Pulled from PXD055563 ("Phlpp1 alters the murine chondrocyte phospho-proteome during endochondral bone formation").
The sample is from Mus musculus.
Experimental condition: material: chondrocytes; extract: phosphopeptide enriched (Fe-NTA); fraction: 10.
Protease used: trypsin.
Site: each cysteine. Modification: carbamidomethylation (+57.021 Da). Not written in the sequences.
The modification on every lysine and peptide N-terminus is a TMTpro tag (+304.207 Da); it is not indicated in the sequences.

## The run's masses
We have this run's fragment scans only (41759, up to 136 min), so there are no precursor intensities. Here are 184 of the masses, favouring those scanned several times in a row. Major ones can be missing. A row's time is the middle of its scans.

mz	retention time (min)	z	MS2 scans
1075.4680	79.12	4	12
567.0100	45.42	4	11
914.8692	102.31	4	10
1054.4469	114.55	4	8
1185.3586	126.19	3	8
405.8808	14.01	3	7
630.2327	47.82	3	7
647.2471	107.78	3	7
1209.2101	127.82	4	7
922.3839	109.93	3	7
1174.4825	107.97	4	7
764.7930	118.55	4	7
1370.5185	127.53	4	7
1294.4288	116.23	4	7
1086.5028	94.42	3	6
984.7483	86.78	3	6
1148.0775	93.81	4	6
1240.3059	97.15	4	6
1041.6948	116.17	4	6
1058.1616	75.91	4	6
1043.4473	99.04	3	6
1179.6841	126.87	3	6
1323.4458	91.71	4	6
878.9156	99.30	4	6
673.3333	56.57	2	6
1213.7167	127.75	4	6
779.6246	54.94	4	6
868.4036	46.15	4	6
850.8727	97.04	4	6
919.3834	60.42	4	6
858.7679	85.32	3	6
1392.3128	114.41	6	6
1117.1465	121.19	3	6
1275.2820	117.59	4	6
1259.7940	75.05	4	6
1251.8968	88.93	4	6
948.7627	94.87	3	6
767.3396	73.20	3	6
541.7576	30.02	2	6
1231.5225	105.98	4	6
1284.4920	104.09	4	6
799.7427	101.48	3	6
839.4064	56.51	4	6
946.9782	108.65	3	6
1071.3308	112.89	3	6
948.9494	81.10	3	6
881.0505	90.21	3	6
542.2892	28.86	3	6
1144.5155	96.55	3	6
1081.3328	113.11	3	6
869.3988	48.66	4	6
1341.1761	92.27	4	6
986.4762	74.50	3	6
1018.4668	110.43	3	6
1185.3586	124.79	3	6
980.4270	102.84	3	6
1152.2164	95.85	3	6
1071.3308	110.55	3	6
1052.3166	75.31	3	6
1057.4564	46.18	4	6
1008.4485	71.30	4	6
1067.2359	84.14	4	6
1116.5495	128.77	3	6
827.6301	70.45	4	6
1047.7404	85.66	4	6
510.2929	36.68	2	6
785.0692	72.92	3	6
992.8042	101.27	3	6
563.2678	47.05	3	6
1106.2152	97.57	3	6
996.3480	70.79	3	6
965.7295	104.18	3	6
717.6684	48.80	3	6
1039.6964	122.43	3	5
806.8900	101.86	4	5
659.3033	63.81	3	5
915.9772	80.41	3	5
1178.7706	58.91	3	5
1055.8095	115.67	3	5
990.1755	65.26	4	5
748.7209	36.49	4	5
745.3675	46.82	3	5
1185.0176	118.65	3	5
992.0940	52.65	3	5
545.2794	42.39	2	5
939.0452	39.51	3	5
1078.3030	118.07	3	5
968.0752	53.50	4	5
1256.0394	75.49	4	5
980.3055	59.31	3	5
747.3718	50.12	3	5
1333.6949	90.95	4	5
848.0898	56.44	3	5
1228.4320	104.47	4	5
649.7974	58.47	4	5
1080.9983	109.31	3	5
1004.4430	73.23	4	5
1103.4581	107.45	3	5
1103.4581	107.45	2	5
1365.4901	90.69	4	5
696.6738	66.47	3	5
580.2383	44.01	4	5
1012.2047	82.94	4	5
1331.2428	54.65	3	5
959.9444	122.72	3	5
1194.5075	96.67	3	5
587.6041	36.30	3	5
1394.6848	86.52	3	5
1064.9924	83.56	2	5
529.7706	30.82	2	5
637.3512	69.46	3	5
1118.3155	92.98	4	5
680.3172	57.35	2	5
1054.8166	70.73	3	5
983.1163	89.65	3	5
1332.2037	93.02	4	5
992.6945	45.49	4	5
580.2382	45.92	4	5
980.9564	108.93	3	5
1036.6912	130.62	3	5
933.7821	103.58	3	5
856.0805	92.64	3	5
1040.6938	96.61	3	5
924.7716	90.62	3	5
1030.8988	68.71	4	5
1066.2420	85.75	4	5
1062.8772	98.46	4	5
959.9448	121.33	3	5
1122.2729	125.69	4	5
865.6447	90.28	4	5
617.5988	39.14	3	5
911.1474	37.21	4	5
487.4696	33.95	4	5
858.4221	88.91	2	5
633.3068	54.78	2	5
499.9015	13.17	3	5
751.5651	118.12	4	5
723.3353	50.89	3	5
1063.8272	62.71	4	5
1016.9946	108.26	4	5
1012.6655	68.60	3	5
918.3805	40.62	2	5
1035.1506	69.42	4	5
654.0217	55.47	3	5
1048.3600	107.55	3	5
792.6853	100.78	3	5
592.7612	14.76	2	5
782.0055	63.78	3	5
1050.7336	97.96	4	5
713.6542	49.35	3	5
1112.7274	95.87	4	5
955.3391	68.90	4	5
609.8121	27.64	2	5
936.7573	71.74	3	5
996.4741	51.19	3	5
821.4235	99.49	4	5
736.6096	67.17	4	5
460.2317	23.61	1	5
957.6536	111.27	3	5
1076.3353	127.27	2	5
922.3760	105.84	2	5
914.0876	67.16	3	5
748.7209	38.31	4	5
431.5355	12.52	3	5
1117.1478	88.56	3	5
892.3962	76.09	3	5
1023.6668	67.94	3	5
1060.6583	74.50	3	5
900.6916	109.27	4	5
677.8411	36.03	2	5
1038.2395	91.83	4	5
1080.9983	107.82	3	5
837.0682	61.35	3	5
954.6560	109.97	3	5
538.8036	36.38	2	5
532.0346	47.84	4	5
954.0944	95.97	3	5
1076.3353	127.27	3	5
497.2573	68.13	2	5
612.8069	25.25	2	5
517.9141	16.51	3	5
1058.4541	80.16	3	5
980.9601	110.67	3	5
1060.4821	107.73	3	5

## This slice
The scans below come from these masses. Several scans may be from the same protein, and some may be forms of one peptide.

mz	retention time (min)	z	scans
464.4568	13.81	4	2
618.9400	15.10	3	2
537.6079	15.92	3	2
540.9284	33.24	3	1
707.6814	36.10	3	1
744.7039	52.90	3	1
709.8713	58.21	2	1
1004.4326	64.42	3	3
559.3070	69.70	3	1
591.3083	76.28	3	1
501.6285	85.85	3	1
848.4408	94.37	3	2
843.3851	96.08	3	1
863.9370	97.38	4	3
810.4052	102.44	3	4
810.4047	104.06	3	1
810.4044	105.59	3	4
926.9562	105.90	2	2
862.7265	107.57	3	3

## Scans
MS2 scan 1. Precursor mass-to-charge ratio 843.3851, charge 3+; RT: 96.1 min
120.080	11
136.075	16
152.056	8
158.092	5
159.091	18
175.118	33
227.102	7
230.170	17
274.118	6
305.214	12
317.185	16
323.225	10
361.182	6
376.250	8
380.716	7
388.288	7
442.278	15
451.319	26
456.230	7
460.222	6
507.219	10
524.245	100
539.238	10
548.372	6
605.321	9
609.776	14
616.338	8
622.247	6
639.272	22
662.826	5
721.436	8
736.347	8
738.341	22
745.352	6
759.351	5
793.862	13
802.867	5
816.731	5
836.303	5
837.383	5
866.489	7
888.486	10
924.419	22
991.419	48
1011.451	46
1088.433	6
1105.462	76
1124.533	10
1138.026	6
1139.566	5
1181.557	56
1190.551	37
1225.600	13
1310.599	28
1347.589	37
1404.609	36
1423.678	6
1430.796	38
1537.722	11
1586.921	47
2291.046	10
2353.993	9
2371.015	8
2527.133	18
What it could be:
#1 RGDY[Phospho]DNLEGLSWVDYGER 0.99
From: Solute carrier family 12 member 4 (Slc12a4, Q9JIS8)
Fragment assignments:
ion	m/z
y4	524.245
b6	1105.462
y10	1181.557
b5	991.419
y8	1011.451
b8	1347.589
b9	1404.609
y1	175.118
y11	1310.599
y5	639.272
y6	738.341
y7	924.419
imm W	159.091
b3++	317.185
imm Y	136.075
b7++	609.776
b11-H2O++	793.862
cleaved tag	305.214
y13	1537.722
y9	1124.533
y4-NH3	507.219
b3-NH3	616.338
y12	1423.678
y3	361.182
b6-NH3	1088.433
y5-NH3	622.247
internal SW	274.118
b10++	759.351
y1-NH3	158.092
prec-H2O+++	837.383
b11++	802.867

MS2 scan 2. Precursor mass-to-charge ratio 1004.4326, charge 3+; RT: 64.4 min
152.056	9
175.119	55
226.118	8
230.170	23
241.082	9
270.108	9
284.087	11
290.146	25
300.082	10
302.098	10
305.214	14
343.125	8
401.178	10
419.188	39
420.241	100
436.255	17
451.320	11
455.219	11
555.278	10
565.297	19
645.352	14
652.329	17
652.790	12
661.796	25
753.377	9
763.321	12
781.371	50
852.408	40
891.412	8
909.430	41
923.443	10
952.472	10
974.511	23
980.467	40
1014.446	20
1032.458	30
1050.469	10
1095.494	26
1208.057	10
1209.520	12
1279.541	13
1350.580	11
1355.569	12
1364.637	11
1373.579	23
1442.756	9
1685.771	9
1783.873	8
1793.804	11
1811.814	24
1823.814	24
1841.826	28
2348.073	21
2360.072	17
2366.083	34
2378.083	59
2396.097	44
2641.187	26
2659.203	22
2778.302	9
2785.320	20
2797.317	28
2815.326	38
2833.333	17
What it could be:
#1 DPQTLDS[Phospho]SVGRPEDS[Phospho]SLTQDEDR 0.30
#2 DPQTLDS[Phospho]SVGRPEDSS[Phospho]LTQDEDR 0.25
#3 DPQTLDSS[Phospho]VGRPEDS[Phospho]SLTQDEDR 0.15
#4 DPQTLDSS[Phospho]VGRPEDSS[Phospho]LTQDEDR 0.15
These differ only in where the modification sits.
From: Macrophage colony-stimulating factor 1 (Csf1, P07141)
Fragment assignments under the best match:
ion	m/z
b1	420.241
y1	175.119
y3	419.188
y9-H3PO4	1032.458
y2	290.146
y12-H3PO4	1373.579
b6	974.511
b3	645.352
cleaved tag	305.214
y6	763.321
internal PQTLD	555.278
y3-H2O	401.178
b11-H3PO4	1442.756
y15-H3PO4	1685.771
b14-H3PO4	1783.873

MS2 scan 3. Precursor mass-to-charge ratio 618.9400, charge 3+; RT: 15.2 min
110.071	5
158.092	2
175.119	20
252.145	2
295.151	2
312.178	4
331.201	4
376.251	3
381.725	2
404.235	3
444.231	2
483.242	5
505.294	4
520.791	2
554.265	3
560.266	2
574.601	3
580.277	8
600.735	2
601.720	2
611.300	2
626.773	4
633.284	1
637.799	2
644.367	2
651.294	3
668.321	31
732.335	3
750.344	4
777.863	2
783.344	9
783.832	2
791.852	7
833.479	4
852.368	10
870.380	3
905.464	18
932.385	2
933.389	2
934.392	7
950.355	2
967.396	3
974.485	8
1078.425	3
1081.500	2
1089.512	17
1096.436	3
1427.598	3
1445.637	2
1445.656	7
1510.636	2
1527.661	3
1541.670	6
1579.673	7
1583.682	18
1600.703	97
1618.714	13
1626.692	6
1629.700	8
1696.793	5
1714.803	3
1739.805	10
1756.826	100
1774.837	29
What it could be:
#1 AEREDS[Phospho]DGQGNHR 0.99
From: Solute carrier family 12 member 4 (Slc12a4, Q9JIS8)
Fragment assignments:
ion	m/z
y6	668.321
y1	175.119
b5	905.464
b7-H3PO4	1089.512
y8-H3PO4	852.368
y7	783.344
b6-H3PO4	974.485
b11-H3PO4	1445.656
y4	483.242
imm H	110.071
y2	312.178
y11-H3PO4++	626.773
b3++	331.201
b2	505.294
y9-H3PO4	967.396
y6-NH3	651.294
b1	376.251
y10-H3PO4	1096.436
b9-H3PO4++	637.799
y5	611.300
b3-NH3	644.367
b5-H2O++	444.231
y1-NH3	158.092
y8	950.355
y2-NH3	295.151

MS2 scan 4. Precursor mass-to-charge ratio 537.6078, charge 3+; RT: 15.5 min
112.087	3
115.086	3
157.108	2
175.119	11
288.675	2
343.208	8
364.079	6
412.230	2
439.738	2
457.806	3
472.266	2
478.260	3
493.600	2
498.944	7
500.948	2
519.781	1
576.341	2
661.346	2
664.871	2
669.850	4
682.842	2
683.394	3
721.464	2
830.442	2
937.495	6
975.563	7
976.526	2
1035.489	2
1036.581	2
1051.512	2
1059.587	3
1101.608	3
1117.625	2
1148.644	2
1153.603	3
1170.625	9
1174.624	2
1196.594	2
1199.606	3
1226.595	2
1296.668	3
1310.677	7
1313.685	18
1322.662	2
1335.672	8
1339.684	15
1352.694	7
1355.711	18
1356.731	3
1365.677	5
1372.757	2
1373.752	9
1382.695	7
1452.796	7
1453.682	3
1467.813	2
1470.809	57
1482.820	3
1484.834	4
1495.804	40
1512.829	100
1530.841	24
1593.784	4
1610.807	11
What it could be:
#1 RDGGASPRS[Phospho]PAR 0.50
#2 RDGGAS[Phospho]PRSPAR 0.40
These differ only in where the modification sits.
From: Histone RNA hairpin-binding protein (Slbp, P97440)
Fragment assignments under the best match:
ion	m/z
prec	1610.807
y1	175.119
b9-H3PO4	1170.625
y3	343.208
y10-H3PO4	937.495
b8	1101.608
imm R-NH3	112.087
b2++	288.675
y4-H3PO4	412.230
y1-H2O	157.108
b2	576.341
b6-H2O	830.442

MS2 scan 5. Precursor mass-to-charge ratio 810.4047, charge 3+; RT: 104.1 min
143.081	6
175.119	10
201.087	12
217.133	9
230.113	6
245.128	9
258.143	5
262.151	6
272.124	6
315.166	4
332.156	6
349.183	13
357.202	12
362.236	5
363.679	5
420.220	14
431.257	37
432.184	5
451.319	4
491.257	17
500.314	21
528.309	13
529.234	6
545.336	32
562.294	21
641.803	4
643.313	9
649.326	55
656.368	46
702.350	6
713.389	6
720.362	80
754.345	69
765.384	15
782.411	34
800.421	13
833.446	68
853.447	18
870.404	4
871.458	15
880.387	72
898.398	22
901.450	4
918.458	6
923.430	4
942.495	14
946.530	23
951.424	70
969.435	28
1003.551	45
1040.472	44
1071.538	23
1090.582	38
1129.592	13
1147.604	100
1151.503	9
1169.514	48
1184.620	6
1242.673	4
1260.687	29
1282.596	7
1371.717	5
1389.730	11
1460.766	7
What it could be:
#1 GS[Phospho]PQGSAAELGSGLLASAAASSR 0.99
From: Forkhead box protein C1 (Foxc1, Q61572)
Fragment assignments:
ion	m/z
y13	1147.604
y8	720.362
b6-H2O	880.387
b7-H2O	951.424
b4	754.345
y9	833.446
y7	649.326
b9	1169.514
b4-H3PO4	656.368
y11	1003.551
b8	1040.472
y12	1090.582
b2-H3PO4	431.257
y14	1260.687
b7	969.435
y10	946.530
b9-H3PO4	1071.538
b6	898.398
y6	562.294
y5	491.257
b7-H3PO4	871.458
b8-H3PO4	942.495
y4	420.220
y13-H2O	1129.592
b6-H3PO4	800.421
b3-H3PO4	528.309
y3	349.183
internal AE	201.087
y15	1389.730
y1	175.119
b9-H2O	1151.503
b10	1282.596
y16	1460.766
internal AA	143.081
internal SAA	230.113
internal AAE	272.124
y2	262.151
b5-H3PO4	713.389
y8-H2O	702.350
y3-NH3	332.156
b2	529.234
b10-H3PO4	1184.620
b1	362.236
y15-H2O	1371.717
internal LGS	258.143
internal LGSG	315.166
a6	870.404
y14-H2O	1242.673

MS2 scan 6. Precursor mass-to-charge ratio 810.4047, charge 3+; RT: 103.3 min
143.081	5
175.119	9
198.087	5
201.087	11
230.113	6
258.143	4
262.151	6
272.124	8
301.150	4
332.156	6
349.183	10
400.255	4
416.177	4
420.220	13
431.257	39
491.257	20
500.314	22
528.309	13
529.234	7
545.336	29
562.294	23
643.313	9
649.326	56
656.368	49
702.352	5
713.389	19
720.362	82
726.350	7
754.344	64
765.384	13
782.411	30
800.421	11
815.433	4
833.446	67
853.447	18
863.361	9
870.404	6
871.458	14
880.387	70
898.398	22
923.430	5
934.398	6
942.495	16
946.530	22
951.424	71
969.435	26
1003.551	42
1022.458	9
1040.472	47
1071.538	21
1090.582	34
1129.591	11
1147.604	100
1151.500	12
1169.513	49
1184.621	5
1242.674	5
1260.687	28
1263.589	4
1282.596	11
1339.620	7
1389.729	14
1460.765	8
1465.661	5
The same precursor as scan 5. Shared peaks include scan 5's y9, y10, y11, y12, y13, y14, y15 and y16.
What it could be:
#1 GS[Phospho]PQGSAAELGSGLLASAAASSR 0.99
From: Forkhead box protein C1 (Foxc1, Q61572)
Fragment assignments:
ion	m/z
y13	1147.604
y8	720.362
b7-H2O	951.424
b6-H2O	880.387
y9	833.446
b4	754.344
y7	649.326
b9	1169.513
b4-H3PO4	656.368
b8	1040.472
y11	1003.551
b2-H3PO4	431.257
y12	1090.582
y14	1260.687
b7	969.435
y6	562.294
b6	898.398
y10	946.530
b9-H3PO4	1071.538
y5	491.257
b5-H3PO4	713.389
b8-H3PO4	942.495
b7-H3PO4	871.458
y15	1389.729
y4	420.220
b3-H3PO4	528.309
b9-H2O	1151.500
y13-H2O	1129.591
internal AE	201.087
b6-H3PO4	800.421
b10	1282.596
y3	349.183
b8-H2O	1022.458
y1	175.119
internal AAE	272.124
y16	1460.765
b2	529.234
a4	726.350
b11	1339.620
a6	870.404
y2	262.151
internal SAA	230.113
y3-NH3	332.156
y14-H2O	1242.674
b13-H2O	1465.661
b10-H3PO4	1184.621
internal AA	143.081
y8-H2O	702.352
y9-H2O	815.433
internal LGS	258.143
internal ASAA	301.150

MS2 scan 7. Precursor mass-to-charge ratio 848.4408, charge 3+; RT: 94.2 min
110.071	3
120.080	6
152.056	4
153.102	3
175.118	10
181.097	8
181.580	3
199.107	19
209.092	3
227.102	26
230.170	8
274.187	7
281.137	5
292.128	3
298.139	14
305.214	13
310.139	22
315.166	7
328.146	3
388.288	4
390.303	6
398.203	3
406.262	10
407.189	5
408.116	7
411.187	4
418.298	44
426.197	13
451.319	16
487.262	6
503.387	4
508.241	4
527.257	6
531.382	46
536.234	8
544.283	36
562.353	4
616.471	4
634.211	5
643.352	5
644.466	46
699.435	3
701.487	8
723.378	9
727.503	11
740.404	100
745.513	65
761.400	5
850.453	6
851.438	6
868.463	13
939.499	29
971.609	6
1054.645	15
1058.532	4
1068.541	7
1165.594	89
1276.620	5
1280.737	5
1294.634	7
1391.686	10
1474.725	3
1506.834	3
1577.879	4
What it could be:
#1 LIITPET[Phospho]PEPEAQPVGPQSR 0.99
From: Inositol-trisphosphate 3-kinase C (Itpkc, Q7TS72)
Fragment assignments:
ion	m/z
y7	740.404
y11	1165.594
b4	745.513
b3	644.466
b2	531.382
b1	418.298
y5	544.283
y9	939.499
internal PE	227.102
internal TP	199.107
b7-H3PO4	1054.645
internal PEA	298.139
y8	868.463
internal PEAQ	426.197
cleaved tag	305.214
b4-H2O	727.503
y13	1391.686
y1	175.118
y7-NH3	723.378
internal TP-H2O	181.097
internal PET[Phospho]	408.116
y12	1294.634
y10	1068.541
b6	971.609
y4	487.262
y5-NH3	527.257
y8-H2O	850.453
a1	390.303
y8-NH3	851.438
b9-H3PO4	1280.737
y12-H2O	1276.620
y6	643.352
internal PET[Phospho]PE	634.211
a2	503.387
a3	616.471
b12-H3PO4	1577.879
b11-H3PO4	1506.834
y14-H3PO4	1474.725
internal PE-H2O	209.092

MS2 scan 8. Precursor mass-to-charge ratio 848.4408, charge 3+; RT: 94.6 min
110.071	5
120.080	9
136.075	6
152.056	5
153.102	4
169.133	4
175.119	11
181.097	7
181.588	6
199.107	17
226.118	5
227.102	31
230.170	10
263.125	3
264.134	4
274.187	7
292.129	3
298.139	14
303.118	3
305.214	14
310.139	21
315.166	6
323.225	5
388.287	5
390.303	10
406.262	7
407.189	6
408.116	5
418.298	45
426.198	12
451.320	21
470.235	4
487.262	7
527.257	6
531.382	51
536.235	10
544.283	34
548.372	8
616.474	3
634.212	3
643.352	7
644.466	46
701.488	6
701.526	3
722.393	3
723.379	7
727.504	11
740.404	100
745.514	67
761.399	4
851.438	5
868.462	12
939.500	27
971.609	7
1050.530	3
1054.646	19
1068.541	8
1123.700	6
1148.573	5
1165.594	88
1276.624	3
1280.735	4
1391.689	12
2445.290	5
Same precursor as scan 7 and at about the same time. Shared peaks include that scan's y5, y6, y7, y8, y9, y10, y11 and y13.
What it could be:
#1 LIITPET[Phospho]PEPEAQPVGPQSR 0.99
From: Inositol-trisphosphate 3-kinase C (Itpkc, Q7TS72)
Fragment assignments:
ion	m/z
y7	740.404
y11	1165.594
b4	745.514
b2	531.382
b3	644.466
b1	418.298
y5	544.283
internal PE	227.102
y9	939.500
b7-H3PO4	1054.646
internal TP	199.107
cleaved tag	305.214
internal PEA	298.139
y8	868.462
internal PEAQ	426.198
y13	1391.689
b4-H2O	727.504
y1	175.119
a1	390.303
y10	1068.541
y6	643.352
y4	487.262
internal TP-H2O	181.097
b6	971.609
y7-NH3	723.379
y5-NH3	527.257
internal QP	226.118
internal PET[Phospho]	408.116
y11-NH3	1148.573
y8-NH3	851.438
b9-H3PO4	1280.735
y4-NH3	470.235
y5-NH3++	264.134
a3	616.474
y12-H2O	1276.624
internal PET[Phospho]PE	634.212
y7-H2O	722.393
y10-H2O	1050.530

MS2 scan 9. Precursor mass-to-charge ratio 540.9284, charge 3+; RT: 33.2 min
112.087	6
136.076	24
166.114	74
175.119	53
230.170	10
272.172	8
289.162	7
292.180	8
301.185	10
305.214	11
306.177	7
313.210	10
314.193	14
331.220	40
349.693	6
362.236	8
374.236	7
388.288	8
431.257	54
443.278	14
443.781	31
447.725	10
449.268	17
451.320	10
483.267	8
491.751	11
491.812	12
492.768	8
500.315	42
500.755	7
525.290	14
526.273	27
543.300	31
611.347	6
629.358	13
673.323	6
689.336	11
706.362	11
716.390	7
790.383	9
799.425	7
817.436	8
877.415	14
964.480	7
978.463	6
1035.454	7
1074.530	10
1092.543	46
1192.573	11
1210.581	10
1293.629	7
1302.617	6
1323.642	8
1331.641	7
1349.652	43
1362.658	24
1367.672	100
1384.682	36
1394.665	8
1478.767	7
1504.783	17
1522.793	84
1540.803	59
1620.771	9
What it could be:
#1 GS[Phospho]PTSTYPDRR 0.95
From: Protein FAM83H (Fam83h, Q148V8)
Fragment assignments:
ion	m/z
y2++	166.114
b2-H3PO4	431.257
y1	175.119
y9	1092.543
y2	331.220
y4	543.300
y4-NH3	526.273
imm Y	136.076
y7-NH3	877.415
y4-H2O	525.290
y2-NH3	314.193
b4-H3PO4	629.358
cleaved tag	305.214
y5	706.362
y5-NH3	689.336
b9-H3PO4	1192.573
y2-H2O	313.210
y9-H2O	1074.530
y7++	447.725
prec	1620.771
y6-NH3	790.383
b6-H3PO4	817.436
b1	362.236
b5-H3PO4	716.390
imm R-NH3	112.087
y8-NH3	978.463

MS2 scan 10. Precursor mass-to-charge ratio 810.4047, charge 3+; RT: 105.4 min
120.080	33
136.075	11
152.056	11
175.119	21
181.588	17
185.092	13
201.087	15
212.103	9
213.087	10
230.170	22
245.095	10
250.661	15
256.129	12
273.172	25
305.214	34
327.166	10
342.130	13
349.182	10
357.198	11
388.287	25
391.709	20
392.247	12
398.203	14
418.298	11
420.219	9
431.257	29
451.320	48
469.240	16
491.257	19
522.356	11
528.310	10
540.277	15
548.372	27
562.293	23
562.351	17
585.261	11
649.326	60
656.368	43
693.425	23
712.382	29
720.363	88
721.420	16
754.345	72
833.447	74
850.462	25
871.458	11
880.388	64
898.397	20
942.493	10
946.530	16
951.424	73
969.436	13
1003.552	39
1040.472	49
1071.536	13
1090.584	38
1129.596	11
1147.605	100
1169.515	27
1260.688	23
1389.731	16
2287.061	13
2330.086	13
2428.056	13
The same precursor as scan 5. Shared peaks include that scan's y8, y9, y10, y11, y12, y13, y14 and y15.
What it could be:
#1 GS[Phospho]PQGSAAELGSGLLASAAASSR 0.99
From: Forkhead box protein C1 (Foxc1, Q61572)
Fragment assignments:
ion	m/z
y13	1147.605
y8	720.363
y9	833.447
b7-H2O	951.424
b4	754.345
b6-H2O	880.388
y7	649.326
b8	1040.472
b4-H3PO4	656.368
y11	1003.552
y12	1090.584
cleaved tag	305.214
b2-H3PO4	431.257
b9	1169.515
y6	562.293
y14	1260.688
y1	175.119
b6	898.397
y5	491.257
y15	1389.731
y10	946.530
internal AE	201.087
b7	969.436
b9-H3PO4	1071.536
y13-H2O	1129.596
b7-H3PO4	871.458
y3	349.182
b8-H3PO4	942.493
b3-H3PO4	528.310
y4	420.219

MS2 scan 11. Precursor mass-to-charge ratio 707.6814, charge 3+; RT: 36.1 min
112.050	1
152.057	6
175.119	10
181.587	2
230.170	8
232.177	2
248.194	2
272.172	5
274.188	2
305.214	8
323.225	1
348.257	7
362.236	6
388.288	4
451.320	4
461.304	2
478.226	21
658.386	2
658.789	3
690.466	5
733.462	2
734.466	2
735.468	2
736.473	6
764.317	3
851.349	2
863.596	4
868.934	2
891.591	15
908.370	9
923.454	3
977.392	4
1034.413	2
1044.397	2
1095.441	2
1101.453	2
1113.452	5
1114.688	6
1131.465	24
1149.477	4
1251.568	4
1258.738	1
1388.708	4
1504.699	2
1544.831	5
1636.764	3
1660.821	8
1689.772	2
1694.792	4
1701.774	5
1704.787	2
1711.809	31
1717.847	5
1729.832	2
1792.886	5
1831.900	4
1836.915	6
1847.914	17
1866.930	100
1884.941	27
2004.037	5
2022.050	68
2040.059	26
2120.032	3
What it could be:
#1 GPKPGS[Phospho]GSGGGDSSER selected as M+1 0.99
From: Protein FAM83H (Fam83h, Q148V8)
Fragment assignments:
ion	m/z
y13-H3PO4	1131.465
y4	478.226
b3	891.591
y1	175.119
y10	908.370
y15-H3PO4	1660.821
cleaved tag	305.214
b1	362.236
b6-H3PO4	1114.688
b12-H3PO4	1544.831
y11-H3PO4	977.392
a3	863.596
prec	2120.032
y8	764.317
y12-H3PO4	1034.413
b9-H3PO4++	658.386
y9	851.349
b13	1729.832
b8-H3PO4	1258.738

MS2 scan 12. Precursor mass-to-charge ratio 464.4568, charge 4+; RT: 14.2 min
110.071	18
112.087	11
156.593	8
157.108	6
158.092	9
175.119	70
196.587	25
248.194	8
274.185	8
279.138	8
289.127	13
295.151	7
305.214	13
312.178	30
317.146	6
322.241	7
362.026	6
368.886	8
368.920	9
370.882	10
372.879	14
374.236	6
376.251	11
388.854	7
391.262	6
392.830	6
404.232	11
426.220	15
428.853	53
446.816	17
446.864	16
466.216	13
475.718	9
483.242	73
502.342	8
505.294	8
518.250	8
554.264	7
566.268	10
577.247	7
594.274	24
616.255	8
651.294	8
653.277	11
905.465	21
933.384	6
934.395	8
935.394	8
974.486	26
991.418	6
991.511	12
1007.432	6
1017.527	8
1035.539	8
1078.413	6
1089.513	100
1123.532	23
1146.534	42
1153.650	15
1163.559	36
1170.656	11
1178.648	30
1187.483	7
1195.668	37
Same neutral mass as scan 3, at another charge. Recurring here: that scan's b1, b2, b5, y1, y2 and y4.
What it could be:
#1 AEREDS[Phospho]DGQGNHR 0.99
From: Solute carrier family 12 member 4 (Slc12a4, Q9JIS8)
Fragment assignments:
ion	m/z
b7-H3PO4	1089.513
y4	483.242
y1	175.119
b8-H3PO4	1146.534
y2	312.178
b6-H3PO4	974.486
y5-NH3	594.274
b5	905.465
imm H	110.071
y3	426.220
y4-NH3	466.216
cleaved tag	305.214
imm R-NH3	112.087
b1	376.251
y1-NH3	158.092
y2++	156.593
b2	505.294
y6-NH3	651.294
y2-NH3	295.151
b7	1187.483
y1-H2O	157.108

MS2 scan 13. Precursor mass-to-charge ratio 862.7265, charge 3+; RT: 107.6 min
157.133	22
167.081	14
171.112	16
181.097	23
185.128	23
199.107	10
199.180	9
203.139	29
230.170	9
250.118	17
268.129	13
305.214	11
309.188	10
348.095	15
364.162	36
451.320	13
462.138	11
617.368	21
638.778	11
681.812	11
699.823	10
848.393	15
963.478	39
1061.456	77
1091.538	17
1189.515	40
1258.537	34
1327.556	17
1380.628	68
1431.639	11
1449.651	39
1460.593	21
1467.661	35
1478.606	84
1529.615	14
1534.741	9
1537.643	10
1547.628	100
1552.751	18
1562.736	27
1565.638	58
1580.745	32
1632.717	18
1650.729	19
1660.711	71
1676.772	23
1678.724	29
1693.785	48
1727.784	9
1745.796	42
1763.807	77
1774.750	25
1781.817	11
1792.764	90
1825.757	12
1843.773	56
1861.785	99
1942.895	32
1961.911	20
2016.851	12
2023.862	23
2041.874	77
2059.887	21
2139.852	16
What it could be:
#1 RSS[Phospho]SSGDQSSDSLNS[Phospho]PTLLAL 0.35
#2 RS[Phospho]SSSGDQSSDSLNS[Phospho]PTLLAL 0.25
#3 RSSSS[Phospho]GDQSSDSLNS[Phospho]PTLLAL 0.20
#4 RSSS[Phospho]SGDQSSDSLNS[Phospho]PTLLAL 0.10
These differ only in where the modification sits.
From: Fos-related antigen 2 (Fosl2, P47930)
Fragment assignments under the best match:
ion	m/z
b12-H2O	1547.628
b15-H3PO4	1861.785
b14	1792.764
b11	1478.606
b7	1061.456
b13-H2O	1660.711
b11-H3PO4	1380.628
b12	1565.638
b8	1189.515
b7-H3PO4	963.478
b12-H3PO4	1467.661
b9-H2O	1258.537
b13-H3PO4	1580.745
b13	1678.724
y2	203.139
b14-H2O	1774.750
internal PT-H2O	181.097
y2-H2O	185.128
b17-H3PO4	2059.887
b3-H3PO4	617.368
b11-H2O	1460.593
a13	1650.729
b8-H3PO4	1091.538
b17-H2O	2139.852
internal PT-CO	171.112
b9++	638.778
cleaved tag	305.214
internal PT	199.107
b3-H3PO4++	309.188
a12	1537.643

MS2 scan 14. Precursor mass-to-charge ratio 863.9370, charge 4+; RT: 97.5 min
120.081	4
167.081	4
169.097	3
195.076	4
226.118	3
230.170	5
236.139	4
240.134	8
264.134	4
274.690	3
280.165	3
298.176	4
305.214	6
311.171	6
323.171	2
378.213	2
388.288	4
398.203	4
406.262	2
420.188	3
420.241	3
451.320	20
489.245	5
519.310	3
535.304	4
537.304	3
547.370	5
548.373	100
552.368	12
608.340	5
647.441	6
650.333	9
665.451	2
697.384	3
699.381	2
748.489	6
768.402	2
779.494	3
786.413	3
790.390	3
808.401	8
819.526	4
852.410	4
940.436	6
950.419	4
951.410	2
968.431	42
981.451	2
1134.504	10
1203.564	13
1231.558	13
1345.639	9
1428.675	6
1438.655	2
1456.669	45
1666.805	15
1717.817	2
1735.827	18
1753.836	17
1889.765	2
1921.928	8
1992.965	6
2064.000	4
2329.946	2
What it could be:
#1 TEN[Deamidated]GTCPSPPQPLS[Phospho]PAAALGSGSAATVPK 0.90
From: Forkhead box protein C1 (Foxc1, Q61572)
Fragment assignments:
ion	m/z
y2	548.373
b11-H2O	1456.669
b6	968.431
y1	451.320
b14-H3PO4	1753.836
b13-H2O	1666.805
b9-H2O	1231.558
b8-H2O	1134.504
b3	650.333
b5	808.401
internal PAA	240.134
b16-H3PO4	1921.928
a6	940.436
internal PAAA	311.171
y3	647.441
b17-H3PO4	1992.965
cleaved tag	305.214
y4	748.489
internal TVP	298.176
y5	819.526
b6-H2O	950.419
b18-H3PO4	2064.000
b2	535.304
internal TVP-H2O	280.165
internal PA	169.097
y2++	274.690
b5-H2O	790.390
internal PQ	226.118
b1	406.262
internal PPQ	323.171
b6-NH3	951.410

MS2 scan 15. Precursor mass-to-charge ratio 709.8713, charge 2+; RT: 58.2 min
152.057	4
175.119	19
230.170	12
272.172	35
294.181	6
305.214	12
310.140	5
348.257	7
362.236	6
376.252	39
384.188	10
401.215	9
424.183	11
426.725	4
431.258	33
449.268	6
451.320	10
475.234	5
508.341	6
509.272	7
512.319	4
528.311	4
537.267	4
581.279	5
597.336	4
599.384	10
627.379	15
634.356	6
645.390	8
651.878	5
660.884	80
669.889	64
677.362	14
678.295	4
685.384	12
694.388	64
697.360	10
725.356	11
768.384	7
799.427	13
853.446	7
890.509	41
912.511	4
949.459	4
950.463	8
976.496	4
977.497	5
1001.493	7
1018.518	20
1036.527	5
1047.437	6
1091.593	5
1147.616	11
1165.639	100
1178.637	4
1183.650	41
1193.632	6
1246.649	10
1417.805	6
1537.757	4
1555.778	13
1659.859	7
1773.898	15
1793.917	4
What it could be:
#1 GS[Phospho]PVPPVPER 0.99
From: Protein FAM83H (Fam83h, Q148V8)
Fragment assignments:
ion	m/z
prec-H3PO4++	660.884
y6	694.388
y8	890.509
b2-H3PO4	431.258
y1	175.119
b4-H3PO4	627.379
y6-NH3	677.362
cleaved tag	305.214
b4	725.356
y3-NH3	384.188
a4	697.360
y3	401.215
internal PVP	294.181
b1	362.236
b3-H3PO4	528.311
y5	597.336

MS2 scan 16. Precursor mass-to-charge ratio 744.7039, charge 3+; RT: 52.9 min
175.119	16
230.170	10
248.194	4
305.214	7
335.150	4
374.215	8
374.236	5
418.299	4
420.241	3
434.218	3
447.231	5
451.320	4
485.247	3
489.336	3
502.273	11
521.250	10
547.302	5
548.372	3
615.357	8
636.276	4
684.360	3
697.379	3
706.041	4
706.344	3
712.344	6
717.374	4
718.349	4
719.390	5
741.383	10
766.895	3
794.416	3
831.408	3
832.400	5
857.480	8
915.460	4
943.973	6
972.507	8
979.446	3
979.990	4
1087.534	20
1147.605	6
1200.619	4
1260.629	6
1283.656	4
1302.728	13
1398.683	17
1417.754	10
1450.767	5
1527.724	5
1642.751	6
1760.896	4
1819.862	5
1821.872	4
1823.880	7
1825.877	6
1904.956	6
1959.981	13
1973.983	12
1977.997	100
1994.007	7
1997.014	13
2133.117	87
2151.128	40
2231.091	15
What it could be:
#1 S[Phospho]VEDDKEGHLVCR 0.99
From: Dual specificity protein kinase CLK3 (Clk3, O35492)
Fragment assignments:
ion	m/z
y1	175.119
y8	1302.728
y9	1417.754
y6	741.383
cleaved tag	305.214
b5-H3PO4	832.400
b8-H3PO4	1450.767
y4	547.302
b4-H3PO4	717.374
y12	1760.896
y2	335.150
y5	684.360
y11++	831.408
y10++	766.895
b9-H3PO4++	794.416
y3	434.218
b7-H3PO4++	697.379

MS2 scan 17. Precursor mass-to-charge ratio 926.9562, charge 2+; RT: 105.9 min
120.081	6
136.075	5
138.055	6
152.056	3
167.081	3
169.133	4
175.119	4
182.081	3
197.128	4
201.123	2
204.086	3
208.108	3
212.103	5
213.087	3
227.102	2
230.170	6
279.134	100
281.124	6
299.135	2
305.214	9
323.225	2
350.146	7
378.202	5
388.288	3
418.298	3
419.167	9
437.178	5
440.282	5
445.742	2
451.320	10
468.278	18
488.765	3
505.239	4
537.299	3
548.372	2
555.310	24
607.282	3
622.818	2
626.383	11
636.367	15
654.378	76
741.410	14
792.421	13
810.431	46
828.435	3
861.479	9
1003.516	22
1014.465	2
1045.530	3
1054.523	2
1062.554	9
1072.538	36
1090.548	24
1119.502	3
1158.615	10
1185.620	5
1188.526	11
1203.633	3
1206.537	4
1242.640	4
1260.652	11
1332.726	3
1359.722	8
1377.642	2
What it could be:
#1 YSVSS[Phospho]PNSLGVVPY 0.98
From: Forkhead box protein C1 (Foxc1, Q61572)
Fragment assignments:
ion	m/z
y2	279.134
b3	654.378
b5-H3PO4	810.431
b2	555.310
b1	468.278
b3-H2O	636.367
b4	741.410
a3	626.383
b8-H2O	1188.526
cleaved tag	305.214
internal PNS-H2O	281.124
y3	378.202
a1	440.282
imm Y	136.075
internal PN	212.103
b8	1206.537
internal VP	197.128
internal VP-CO	169.133
b7	1119.502
y1	182.081
b2-H2O	537.299
internal PNS	299.135
internal SL	201.123

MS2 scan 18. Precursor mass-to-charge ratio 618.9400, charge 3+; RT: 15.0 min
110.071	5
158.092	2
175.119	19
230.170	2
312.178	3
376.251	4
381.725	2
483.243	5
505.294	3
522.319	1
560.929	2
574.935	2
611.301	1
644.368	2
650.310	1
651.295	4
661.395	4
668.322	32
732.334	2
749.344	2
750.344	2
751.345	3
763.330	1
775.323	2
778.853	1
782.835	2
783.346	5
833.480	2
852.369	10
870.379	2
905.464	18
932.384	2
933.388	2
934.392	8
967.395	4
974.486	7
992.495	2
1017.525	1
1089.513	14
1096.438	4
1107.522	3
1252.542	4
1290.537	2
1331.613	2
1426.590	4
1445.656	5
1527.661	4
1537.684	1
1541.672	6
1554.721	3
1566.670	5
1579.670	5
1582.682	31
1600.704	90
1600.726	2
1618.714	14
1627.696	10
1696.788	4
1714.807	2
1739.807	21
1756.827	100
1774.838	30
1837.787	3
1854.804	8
The same precursor as scan 3 and at about the same time. Shared peaks include scan 3's b2, b5, y1, y2, y4, y5, y6 and y7.
What it could be:
#1 AEREDS[Phospho]DGQGNHR 0.99
From: Solute carrier family 12 member 4 (Slc12a4, Q9JIS8)
Fragment assignments:
ion	m/z
y6	668.322
y1	175.119
b5	905.464
b7-H3PO4	1089.513
y8-H3PO4	852.369
prec	1854.804
b6-H3PO4	974.486
b11-H3PO4	1445.656
imm H	110.071
y4	483.243
y7	783.346
b1	376.251
b3	661.395
y6-NH3	651.295
y11-H3PO4	1252.542
y9-H3PO4	967.395
y10-H3PO4	1096.438
y2	312.178
b2	505.294
b10-H3PO4	1331.613
b3-NH3	644.368
y1-NH3	158.092
y5	611.301

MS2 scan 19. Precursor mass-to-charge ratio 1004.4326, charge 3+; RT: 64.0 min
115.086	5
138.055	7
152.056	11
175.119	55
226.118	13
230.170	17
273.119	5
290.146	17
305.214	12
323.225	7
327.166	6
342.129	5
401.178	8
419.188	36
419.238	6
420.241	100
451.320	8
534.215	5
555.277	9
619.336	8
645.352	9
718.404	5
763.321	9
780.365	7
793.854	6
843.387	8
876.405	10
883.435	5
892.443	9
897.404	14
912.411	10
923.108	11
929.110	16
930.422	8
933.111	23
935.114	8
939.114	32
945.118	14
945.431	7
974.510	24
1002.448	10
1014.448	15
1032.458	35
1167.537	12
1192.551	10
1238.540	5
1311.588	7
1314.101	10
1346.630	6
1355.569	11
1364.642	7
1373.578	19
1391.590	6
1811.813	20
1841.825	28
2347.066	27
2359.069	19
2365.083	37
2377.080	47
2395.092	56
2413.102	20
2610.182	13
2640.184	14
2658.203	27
What it could be:
#1 DPQTLDS[Phospho]SVGRPEDSS[Phospho]LTQDEDR 0.40
#2 DPQTLDSS[Phospho]VGRPEDSS[Phospho]LTQDEDR 0.30
#3 DPQT[Phospho]LDSSVGRPEDSS[Phospho]LTQDEDR 0.20
These differ only in where the modification sits.
From: Macrophage colony-stimulating factor 1 (Csf1, P07141)
Fragment assignments under the best match:
ion	m/z
b1	420.241
y1	175.119
y3	419.188
y9-H3PO4	1032.458
b6	974.510
y12-H3PO4	1373.578
y2	290.146
cleaved tag	305.214
y7	876.405
b3	645.352
y6	763.321
b14-H3PO4++	892.443
internal PQTLD	555.277
y15-H3PO4++	843.387
y3-H2O	401.178
y8-H3PO4	945.431
y14-H3PO4++	793.854
internal PQT	327.166
y2-NH3	273.119
y4	534.215
internal PED	342.129

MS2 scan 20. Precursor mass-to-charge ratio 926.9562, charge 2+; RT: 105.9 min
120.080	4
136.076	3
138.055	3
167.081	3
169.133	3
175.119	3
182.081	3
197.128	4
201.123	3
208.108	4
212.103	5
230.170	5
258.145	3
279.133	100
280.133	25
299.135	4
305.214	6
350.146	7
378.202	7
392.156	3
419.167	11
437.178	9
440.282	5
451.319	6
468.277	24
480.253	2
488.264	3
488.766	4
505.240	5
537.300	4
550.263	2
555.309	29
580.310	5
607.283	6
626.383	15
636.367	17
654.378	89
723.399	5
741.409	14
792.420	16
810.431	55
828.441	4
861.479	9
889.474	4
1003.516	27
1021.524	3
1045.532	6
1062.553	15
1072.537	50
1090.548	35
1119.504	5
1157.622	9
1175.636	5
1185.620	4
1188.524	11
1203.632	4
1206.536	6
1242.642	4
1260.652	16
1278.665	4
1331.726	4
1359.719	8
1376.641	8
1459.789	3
The same precursor as scan 17 and at about the same time. Shared peaks include scan 17's b2, b3, b4, b7, b8, y1, y2 and y3.
What it could be:
#1 YSVSS[Phospho]PNSLGVVPY 0.98
From: Forkhead box protein C1 (Foxc1, Q61572)
Fragment assignments:
ion	m/z
y2	279.133
b3	654.378
b5-H3PO4	810.431
b2	555.309
b1	468.277
b3-H2O	636.367
a3	626.383
b4	741.409
b8-H2O	1188.524
b10	1376.641
y3	378.202
b8	1206.536
cleaved tag	305.214
a1	440.282
internal PN	212.103
b7	1119.504
b4-H2O	723.399
b10-H3PO4	1278.665
internal VP	197.128
internal PNS	299.135
b2-H2O	537.300
internal VP-CO	169.133
b7-H3PO4	1021.524
imm Y	136.076
internal SL	201.123
y1	182.081
internal SLG	258.145

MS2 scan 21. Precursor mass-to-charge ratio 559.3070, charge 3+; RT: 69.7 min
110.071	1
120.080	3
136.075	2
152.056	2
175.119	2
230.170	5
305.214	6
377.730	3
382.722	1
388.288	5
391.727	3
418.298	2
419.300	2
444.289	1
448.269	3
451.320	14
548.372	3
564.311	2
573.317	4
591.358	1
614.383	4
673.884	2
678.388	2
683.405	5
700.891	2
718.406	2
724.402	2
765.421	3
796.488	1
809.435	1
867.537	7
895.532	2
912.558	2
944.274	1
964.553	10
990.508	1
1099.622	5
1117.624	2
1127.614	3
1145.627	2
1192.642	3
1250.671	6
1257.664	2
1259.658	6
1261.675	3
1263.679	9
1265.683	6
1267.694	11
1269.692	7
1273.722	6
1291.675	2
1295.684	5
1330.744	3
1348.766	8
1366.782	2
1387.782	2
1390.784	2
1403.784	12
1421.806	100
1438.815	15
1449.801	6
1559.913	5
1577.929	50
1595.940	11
What it could be:
#1 RFSSLS[Phospho]YK 0.90
From: Phosphoprotein associated with glycosphingolipid-enriched microdomains 1 (Pag1, Q3U1F9)
Fragment assignments:
ion	m/z
y1	451.320
b6-H3PO4	964.553
a5	867.537
cleaved tag	305.214
y3-H3PO4	683.405
y2	614.383
b4++	391.727
b4-NH3	765.421
imm F	120.080
b7-H3PO4	1127.614
b5++	448.269
b7-H3PO4++	564.311
imm Y	136.075
y7-H3PO4	1117.624
b3-NH3	678.388
b5	895.532
b2-NH3	591.358
y4-H3PO4	796.488
b4-H2O++	382.722

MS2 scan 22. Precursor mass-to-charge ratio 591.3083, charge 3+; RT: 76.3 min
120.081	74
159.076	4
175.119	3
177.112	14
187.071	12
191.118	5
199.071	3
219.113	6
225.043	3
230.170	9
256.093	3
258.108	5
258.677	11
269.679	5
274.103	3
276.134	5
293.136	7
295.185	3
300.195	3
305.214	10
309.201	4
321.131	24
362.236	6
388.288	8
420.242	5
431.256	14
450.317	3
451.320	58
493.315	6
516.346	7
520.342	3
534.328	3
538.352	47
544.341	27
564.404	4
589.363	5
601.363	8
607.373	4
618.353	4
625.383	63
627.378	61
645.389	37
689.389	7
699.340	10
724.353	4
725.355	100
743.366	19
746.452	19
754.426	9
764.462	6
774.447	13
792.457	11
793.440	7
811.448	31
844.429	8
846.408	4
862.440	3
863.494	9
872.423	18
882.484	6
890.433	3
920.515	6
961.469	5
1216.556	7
What it could be:
#1 GS[Phospho]LTFAGESSK 0.99
From: Protein FAM83H (Fam83h, Q148V8)
Fragment assignments:
ion	m/z
b4-H2O	725.355
imm F	120.081
y3	625.383
y1	451.320
y2	538.352
b4-H3PO4	645.389
y5	811.448
b3-H3PO4	544.341
b4	743.366
b5-H2O	872.423
b2-H3PO4	431.256
internal GE	187.071
b5-H3PO4	792.457
cleaved tag	305.214
b6-H3PO4	863.494
y4	754.426
b9-H2O	1216.556
y5-H2O	793.440
b1	362.236
y6	882.484
internal FA	219.113
b7-H3PO4	920.515
y2++	269.679
internal AGE	258.108
internal FAG	276.134
internal FA-CO	191.118
b6	961.469
internal GE-CO	159.076
y3-H2O	607.373
internal GES-H2O	256.093
internal GES	274.103
b5	890.433
a5	862.440
y2-H2O	520.342

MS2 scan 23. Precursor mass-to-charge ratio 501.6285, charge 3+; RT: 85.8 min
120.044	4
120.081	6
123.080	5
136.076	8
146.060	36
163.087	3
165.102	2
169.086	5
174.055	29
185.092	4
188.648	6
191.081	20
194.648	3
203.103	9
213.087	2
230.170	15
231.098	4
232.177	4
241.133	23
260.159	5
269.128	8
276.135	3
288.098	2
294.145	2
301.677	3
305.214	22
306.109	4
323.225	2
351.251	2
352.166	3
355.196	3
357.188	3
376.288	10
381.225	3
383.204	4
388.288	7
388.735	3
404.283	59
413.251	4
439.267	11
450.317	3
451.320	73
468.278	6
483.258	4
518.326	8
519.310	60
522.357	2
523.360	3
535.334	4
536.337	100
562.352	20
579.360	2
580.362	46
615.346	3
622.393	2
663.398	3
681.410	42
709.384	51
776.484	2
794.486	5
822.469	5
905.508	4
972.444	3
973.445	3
What it could be:
#1 VDYEQIK 0.70
From: non-specific serine/threonine protein kinase (Mapkapk2, A0A4P3APB9), if the peptide is right
Fragment assignments:
ion	m/z
y1	451.320
b2	519.310
b1	404.283
cleaved tag	305.214
a1	376.288
imm Y	136.076

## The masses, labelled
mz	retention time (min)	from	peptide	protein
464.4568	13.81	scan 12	AEREDS[Phospho]DGQGNHR	Slc12a4
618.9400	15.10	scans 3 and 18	AEREDS[Phospho]DGQGNHR	Slc12a4
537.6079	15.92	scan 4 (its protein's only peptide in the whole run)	RDGGASPRS[Phospho]PAR (site uncertain)	Slbp (rests on one peptide)
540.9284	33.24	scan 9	GS[Phospho]PTSTYPDRR	Fam83h
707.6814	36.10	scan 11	GPKPGS[Phospho]GSGGGDSSER selected as M+1	Fam83h
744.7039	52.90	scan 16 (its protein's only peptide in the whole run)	S[Phospho]VEDDKEGHLVCR	Clk3 (rests on one peptide)
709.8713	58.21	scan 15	GS[Phospho]PVPPVPER	Fam83h
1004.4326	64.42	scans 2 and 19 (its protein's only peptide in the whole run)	DPQTLDS[Phospho]SVGRPEDSS[Phospho]LTQDEDR (site uncertain)	Csf1 (rests on one peptide)
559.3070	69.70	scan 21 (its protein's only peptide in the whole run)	RFSSLS[Phospho]YK	Pag1 (rests on one peptide)
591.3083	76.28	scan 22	GS[Phospho]LTFAGESSK	Fam83h
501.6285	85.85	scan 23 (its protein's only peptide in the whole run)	VDYEQIK (uncertain)	Mapkapk2, if the peptide is right (rests on one peptide)
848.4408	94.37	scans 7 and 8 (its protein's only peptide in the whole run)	LIITPET[Phospho]PEPEAQPVGPQSR	Itpkc (rests on one peptide)
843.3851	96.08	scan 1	RGDY[Phospho]DNLEGLSWVDYGER	Slc12a4
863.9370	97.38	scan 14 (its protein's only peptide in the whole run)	TEN[Deamidated]GTCPSPPQPLS[Phospho]PAAALGSGSAATVPK	Foxc1 (rests on one peptide)
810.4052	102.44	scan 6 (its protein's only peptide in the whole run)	GS[Phospho]PQGSAAELGSGLLASAAASSR	Foxc1 (rests on one peptide)
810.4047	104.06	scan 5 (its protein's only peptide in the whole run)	GS[Phospho]PQGSAAELGSGLLASAAASSR	Foxc1 (rests on one peptide)
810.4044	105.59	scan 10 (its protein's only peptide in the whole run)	GS[Phospho]PQGSAAELGSGLLASAAASSR	Foxc1 (rests on one peptide)
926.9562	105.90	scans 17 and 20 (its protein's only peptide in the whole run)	YSVSS[Phospho]PNSLGVVPY	Foxc1 (rests on one peptide)
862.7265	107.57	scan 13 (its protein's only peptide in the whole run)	RSS[Phospho]SSGDQSSDSLNS[Phospho]PTLLAL (site uncertain)	Fosl2 (rests on one peptide)

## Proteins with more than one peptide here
- Scans 1, 3, 12 and 18: 2 peptides of Solute carrier family 12 member 4 (Slc12a4, Q9JIS8). These scans cover residues 14-44 of its 1085 residues.
- Scans 5, 6, 10, 14, 17 and 20: 3 peptides of Forkhead box protein C1 (Foxc1, Q61572). These scans cover residues 5-18, 230-258 and 319-341 of its 553 residues.
- Scans 9, 11, 15 and 22: 4 peptides of Protein FAM83H (Fam83h, Q148V8). These scans cover residues 632-647, 936-956 and 969-979 of its 1209 residues.